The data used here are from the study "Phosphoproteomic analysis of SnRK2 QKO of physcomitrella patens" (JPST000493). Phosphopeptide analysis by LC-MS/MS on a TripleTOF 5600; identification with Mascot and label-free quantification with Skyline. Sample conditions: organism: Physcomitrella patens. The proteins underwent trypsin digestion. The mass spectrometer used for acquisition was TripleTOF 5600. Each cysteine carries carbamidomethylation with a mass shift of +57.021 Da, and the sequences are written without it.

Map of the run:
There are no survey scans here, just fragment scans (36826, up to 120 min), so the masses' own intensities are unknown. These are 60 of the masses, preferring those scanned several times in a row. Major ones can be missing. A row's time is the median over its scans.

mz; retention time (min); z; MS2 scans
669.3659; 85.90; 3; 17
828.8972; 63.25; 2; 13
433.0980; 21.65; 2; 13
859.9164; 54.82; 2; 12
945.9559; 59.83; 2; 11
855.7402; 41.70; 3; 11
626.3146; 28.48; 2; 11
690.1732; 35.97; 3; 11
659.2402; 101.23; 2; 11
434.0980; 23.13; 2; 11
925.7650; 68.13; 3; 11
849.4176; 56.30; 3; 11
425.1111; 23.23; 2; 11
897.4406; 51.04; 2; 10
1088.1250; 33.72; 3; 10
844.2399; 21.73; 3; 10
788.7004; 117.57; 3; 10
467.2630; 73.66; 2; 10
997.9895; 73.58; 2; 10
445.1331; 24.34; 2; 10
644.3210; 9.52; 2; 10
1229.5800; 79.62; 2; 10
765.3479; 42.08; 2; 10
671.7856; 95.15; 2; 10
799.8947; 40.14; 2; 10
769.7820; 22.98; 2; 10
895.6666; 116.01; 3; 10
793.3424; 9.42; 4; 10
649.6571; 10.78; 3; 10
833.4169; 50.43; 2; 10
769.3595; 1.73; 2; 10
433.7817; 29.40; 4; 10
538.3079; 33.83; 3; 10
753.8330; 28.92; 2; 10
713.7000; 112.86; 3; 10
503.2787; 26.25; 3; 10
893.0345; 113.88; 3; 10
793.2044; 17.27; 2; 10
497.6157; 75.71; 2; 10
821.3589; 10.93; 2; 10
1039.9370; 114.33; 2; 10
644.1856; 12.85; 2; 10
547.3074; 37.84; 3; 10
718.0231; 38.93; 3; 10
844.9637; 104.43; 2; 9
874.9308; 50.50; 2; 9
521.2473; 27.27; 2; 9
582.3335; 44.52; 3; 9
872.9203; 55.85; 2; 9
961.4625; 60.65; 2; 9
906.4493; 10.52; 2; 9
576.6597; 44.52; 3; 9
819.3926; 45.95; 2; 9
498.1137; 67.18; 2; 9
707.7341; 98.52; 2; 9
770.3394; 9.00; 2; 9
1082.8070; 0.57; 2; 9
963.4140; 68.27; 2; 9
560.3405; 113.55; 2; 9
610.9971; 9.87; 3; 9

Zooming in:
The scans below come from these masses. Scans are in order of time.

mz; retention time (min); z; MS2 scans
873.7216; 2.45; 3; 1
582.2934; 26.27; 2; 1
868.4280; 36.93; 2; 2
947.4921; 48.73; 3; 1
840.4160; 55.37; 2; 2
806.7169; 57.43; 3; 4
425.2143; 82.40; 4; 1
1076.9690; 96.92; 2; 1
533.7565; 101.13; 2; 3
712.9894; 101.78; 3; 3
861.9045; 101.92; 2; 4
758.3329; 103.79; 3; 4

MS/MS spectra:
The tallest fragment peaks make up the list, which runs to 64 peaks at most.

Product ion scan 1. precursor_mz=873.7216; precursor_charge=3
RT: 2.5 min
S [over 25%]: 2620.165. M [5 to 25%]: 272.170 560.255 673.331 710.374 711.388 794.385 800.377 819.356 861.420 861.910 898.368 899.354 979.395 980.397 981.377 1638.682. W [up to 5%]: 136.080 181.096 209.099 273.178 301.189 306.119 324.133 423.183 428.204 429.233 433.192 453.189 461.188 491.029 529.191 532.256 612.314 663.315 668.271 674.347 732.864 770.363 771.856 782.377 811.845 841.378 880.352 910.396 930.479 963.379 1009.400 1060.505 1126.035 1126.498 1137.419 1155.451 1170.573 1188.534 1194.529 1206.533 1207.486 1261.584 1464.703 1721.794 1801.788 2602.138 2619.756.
Labelled peaks: y2 272.170, y3 453.189, y9 1155.451, b3 324.133, b4 461.188, b5 560.255, b6 673.331, b8 930.479, b12 1464.703, b12^2+ 732.864, b14 1721.794, b14^2+ 861.420, y7-98 800.377, y7-18 880.352, y8-17 1009.400, y9-18 1137.419, b3-18 306.119, a4 433.192
Proposed peptides:
- HADHVLKEEYLEEQPTCST(ph)PR (80%)

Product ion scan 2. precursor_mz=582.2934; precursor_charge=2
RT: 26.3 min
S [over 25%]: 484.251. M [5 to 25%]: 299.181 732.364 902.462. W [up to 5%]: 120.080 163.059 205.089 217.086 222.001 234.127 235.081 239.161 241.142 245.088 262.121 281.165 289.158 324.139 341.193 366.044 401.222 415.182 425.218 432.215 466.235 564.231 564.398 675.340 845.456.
Labelled peaks: y2 289.158, y6 675.340, y7 732.364, y8 845.456, y9 902.462, b2 262.121, b2-17 245.088, a2 234.127, immonium F 120.080
Proposed peptides:
- NFGLGSAIDNR (99%)

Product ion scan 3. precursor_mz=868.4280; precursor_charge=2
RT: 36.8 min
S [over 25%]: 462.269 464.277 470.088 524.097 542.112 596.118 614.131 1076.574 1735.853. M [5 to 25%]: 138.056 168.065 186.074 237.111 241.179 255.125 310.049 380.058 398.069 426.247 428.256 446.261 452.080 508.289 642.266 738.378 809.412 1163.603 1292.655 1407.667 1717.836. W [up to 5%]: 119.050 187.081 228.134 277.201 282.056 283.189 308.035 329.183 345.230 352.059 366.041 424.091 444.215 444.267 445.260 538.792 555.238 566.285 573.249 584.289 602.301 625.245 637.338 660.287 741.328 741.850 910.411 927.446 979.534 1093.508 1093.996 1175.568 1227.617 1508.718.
Labelled peaks: y3 345.230, y4 508.289, y5 637.338, y6 738.378, y7 809.412, y9 979.534, y10 1076.574, y10^2+ 538.792, y11 1163.603, y12 1292.655, y13 1407.667, y14 1508.718, b2 228.134, b3 329.183, b4 444.215, b5 573.249, b6 660.287, b9 927.446, b5-18 555.238, b6-18 642.266, b9-17 910.411, precursor 1735.853
Proposed peptides:
- LNTDESPGIATEYGIR (99%)

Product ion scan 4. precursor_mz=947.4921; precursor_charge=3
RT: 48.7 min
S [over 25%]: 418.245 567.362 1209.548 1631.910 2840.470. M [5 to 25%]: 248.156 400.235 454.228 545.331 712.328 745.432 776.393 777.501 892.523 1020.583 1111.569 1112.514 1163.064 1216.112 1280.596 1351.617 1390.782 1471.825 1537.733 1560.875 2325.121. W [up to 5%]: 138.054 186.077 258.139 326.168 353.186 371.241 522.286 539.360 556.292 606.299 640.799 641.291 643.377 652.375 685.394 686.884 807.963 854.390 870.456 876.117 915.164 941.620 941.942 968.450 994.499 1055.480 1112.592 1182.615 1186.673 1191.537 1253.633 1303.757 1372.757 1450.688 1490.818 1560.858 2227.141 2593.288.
Labelled peaks: y2 248.156, y5 545.331, y6 712.328, y8 854.390, y9 968.450, y10 1055.480, y11 1112.514, y12 1209.548, y13 1280.596, y13^2+ 640.799, y14 1351.617, y15 1450.688, y16 1537.733, b3 371.241, b5 567.362, b7 777.501, b8 892.523, b9 1020.583, b12 1303.757, b12^2+ 652.375, b13 1390.782, b14^2+ 745.432, b15 1560.875, b16 1631.910, b26 2593.288, y7-98 685.394, y9-98 870.456, y12-98 1111.569, y12-18 1191.537, y12-98^2+ 556.292, y13-98 1182.615, y14-98 1253.633, b11-18 1186.673, b12-18^2+ 643.377, b13-18 1372.757, b13-18^2+ 686.884, b14-18 1471.825, precursor 2840.470, internal-PLDQ 454.228
Proposed peptides:
- RITPVPLDQPSVSVAAPGSNAAS(ph)PTVTK (99%)

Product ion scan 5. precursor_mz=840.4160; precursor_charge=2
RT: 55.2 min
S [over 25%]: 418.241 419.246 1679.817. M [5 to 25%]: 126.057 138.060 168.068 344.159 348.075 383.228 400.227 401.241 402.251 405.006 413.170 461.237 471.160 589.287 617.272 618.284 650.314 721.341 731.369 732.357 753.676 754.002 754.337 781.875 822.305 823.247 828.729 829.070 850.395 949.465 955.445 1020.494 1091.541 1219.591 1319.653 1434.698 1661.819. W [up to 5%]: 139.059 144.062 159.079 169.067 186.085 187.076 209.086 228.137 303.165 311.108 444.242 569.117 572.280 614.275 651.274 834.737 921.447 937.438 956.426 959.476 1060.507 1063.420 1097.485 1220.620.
Labelled peaks: y3 303.165, y5 461.237, y6 589.287, y8 731.369, y10 959.476, b6 650.314, b7 721.341, b8 850.395, b9 949.465, b10 1020.494, b11 1091.541, b12 1219.591, b15 1434.698, b16^2+ 781.875, precursor 1679.817, internal-QTGG 344.159
Proposed peptides:
- KSTDFAAEVAAQTGGQV (99%)

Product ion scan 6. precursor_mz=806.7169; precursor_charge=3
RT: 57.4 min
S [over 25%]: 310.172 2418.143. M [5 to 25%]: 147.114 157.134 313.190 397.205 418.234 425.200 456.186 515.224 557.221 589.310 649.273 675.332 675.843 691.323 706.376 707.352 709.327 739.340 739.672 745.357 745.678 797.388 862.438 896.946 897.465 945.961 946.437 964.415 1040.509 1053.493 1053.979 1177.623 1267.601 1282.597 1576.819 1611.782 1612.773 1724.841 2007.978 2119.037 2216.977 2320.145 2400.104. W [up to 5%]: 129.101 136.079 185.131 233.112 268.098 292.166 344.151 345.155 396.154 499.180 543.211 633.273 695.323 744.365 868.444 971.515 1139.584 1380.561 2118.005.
Labelled peaks: y1 147.114, y2 310.172, y3 425.200, y6 706.376, y10 1177.623, y10^2+ 589.310, y12^2+ 675.332, y15 1576.819, y16^2+ 862.438, y19^2+ 1053.493, b2 185.131, b3 313.190, y1-18 129.101, y2-18 292.166, y17-98^2+ 896.946, y19-98 2007.978, y20-17 2216.977, b7-98 744.365, a2 157.134, precursor 2418.143
Proposed peptides:
- ALQSQS(ph)FGAVGDDRVTPALDYK (95%)

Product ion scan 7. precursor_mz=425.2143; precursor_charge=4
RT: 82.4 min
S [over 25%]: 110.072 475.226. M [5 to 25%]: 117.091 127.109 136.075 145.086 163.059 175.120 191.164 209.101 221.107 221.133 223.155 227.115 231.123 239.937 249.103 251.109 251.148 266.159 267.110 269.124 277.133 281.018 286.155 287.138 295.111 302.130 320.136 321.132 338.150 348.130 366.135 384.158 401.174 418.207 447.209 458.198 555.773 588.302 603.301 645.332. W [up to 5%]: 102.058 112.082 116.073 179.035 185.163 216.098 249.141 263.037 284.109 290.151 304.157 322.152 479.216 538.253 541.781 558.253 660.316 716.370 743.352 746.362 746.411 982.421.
Labelled peaks: y1 175.120, y2 304.157, y3 418.207, y4 475.226, y5 588.302, y6 645.332, b2 266.159, b5 603.301, b6 716.370, b10^2+ 555.773, y2-18 286.155, y2-17 287.138, y3-17 401.174, y4-17 458.198, internal-HI-28 223.155, internal-HI 251.148, internal-EH 267.110, immonium H 110.072, immonium Y 136.075
Proposed peptides:
- KHAEHISSYGLGNER (99%)

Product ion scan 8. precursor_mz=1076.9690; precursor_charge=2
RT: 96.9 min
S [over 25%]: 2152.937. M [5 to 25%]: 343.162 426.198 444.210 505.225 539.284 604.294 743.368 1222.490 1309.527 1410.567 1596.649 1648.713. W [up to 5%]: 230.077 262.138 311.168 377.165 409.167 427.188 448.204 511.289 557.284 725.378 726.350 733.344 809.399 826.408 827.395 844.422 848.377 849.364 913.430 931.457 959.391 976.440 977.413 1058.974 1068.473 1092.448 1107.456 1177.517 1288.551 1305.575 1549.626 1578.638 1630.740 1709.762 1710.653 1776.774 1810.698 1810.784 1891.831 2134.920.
Labelled peaks: y2 262.138, y3 377.165, y4 448.204, y5 505.225, y6 604.294, y7 733.344, y8 848.377, y10 1107.456, y11 1222.490, y12 1309.527, y13 1410.567, y14 1596.649, y16 1810.784, b2 230.077, b3 343.162, b4 444.210, b5 557.284, b6 743.368, b7 844.422, b8 931.457, b10 1177.517, b11 1305.575, b13 1549.626, b14 1648.713, b16 1776.774, b17 1891.831, y9-17 959.391, y14-18 1578.638, b4-18 426.198, b4-17 427.188, b5-18 539.284, b6-17 726.350, b7-18 826.408, b7-17 827.395, b8-18 913.430, b11-17 1288.551, precursor-17^2+ 1068.473, precursor 2152.937
Proposed peptides:
- DNLTLWTSDMQDEVGADDK (99%)

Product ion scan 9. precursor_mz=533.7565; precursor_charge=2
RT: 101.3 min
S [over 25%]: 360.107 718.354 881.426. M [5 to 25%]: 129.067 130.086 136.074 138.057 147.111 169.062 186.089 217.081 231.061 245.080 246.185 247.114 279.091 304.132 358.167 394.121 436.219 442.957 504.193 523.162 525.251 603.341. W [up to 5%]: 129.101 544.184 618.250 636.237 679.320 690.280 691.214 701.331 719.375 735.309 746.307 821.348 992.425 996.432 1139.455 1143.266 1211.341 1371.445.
Labelled peaks: none
Proposed peptides: none found

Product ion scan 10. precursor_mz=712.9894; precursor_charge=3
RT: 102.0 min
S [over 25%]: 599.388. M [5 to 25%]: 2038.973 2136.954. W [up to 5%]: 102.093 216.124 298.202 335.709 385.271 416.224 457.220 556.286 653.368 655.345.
Labelled peaks: y5^2+ 335.709, b4 457.220, b5 556.286, b6 655.345, y5-17 653.368, precursor 2136.954
Proposed peptides:
- ARNDVVES(ph)EEEEPEIRR (90%)

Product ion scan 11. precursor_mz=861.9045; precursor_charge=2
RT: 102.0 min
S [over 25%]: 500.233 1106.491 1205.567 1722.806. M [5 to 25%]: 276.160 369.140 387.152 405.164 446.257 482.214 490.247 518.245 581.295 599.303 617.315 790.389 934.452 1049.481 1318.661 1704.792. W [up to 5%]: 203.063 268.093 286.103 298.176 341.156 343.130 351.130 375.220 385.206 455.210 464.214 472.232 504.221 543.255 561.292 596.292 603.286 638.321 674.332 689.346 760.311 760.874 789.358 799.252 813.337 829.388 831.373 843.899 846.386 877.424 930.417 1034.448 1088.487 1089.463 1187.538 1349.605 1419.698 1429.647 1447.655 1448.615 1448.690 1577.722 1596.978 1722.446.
Labelled peaks: y2 276.160, y3 375.220, y4 446.257, y5 561.292, y6 689.346, y7 790.389, y8 877.424, y9 934.452, y10 1049.481, y11 1106.491, y12 1205.567, y12^2+ 603.286, y13 1318.661, y14 1419.698, y15^2+ 760.874, b2 203.063, b4 405.164, b5 518.245, b6 617.315, b7 674.332, b8 789.358, b9 846.386, b11 1034.448, b15 1447.655, y11-18 1088.487, y11-17 1089.463, y12-18 1187.538, b3-18 286.103, b4-18 387.152, b5-18 500.233, b6-18 599.303, b15-18 1429.647, a5 490.247, precursor 1722.806, internal-IVGD 385.206
Proposed peptides:
- DSTTIVGDGSTQDAVEK (99%)

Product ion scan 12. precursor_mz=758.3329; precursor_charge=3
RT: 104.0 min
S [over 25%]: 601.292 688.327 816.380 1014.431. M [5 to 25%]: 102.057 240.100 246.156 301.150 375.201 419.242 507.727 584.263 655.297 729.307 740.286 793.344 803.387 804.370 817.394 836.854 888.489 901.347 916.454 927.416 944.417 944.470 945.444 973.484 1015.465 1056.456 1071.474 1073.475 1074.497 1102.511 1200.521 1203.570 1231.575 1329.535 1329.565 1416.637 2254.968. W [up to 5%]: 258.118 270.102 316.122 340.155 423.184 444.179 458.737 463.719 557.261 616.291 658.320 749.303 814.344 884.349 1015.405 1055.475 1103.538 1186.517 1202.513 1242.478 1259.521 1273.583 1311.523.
Labelled peaks: y2 246.156, y3 375.201, y5 601.292, y5^2+ 301.150, y6 688.327, y8 816.380, y10 1073.475, y11 1202.513, b3 419.242, b7 901.347, b8 1014.431, b8^2+ 507.727, b9 1071.474, b10 1200.521, b11 1329.535, b12^2+ 729.307, b14^2+ 793.344, b15^2+ 836.854, y5-17 584.263, y9-17 927.416, y9-18^2+ 463.719, y10-18 1055.475, y10-17 1056.456, b7-98 803.387, b8-98 916.454, b8-98^2+ 458.737, b9-98 973.484, b10-98 1102.511, b11-98 1231.575, b11-18 1311.523, b11-98^2+ 616.291, b13-98 1416.637, b13-17^2+ 749.303
Proposed peptides:
- RVYS(ph)NSNLGEEQGASPEEAR (60%)
- RVYSNS(ph)NLGEEQGASPEEAR (40%)

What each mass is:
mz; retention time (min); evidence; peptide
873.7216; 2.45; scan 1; HADHVLKEEYLEEQPTCST(ph)PR (uncertain)
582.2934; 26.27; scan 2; NFGLGSAIDNR
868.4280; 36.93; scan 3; LNTDESPGIATEYGIR
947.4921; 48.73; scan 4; RITPVPLDQPSVSVAAPGSNAAS(ph)PTVTK
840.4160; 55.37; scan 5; KSTDFAAEVAAQTGGQV
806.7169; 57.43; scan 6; ALQSQS(ph)FGAVGDDRVTPALDYK
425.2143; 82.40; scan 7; KHAEHISSYGLGNER
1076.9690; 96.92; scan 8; DNLTLWTSDMQDEVGADDK
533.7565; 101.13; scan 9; unknown
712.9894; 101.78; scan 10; ARNDVVES(ph)EEEEPEIRR
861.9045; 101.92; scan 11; DSTTIVGDGSTQDAVEK
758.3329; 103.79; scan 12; RVYS(ph)NSNLGEEQGASPEEAR (site uncertain)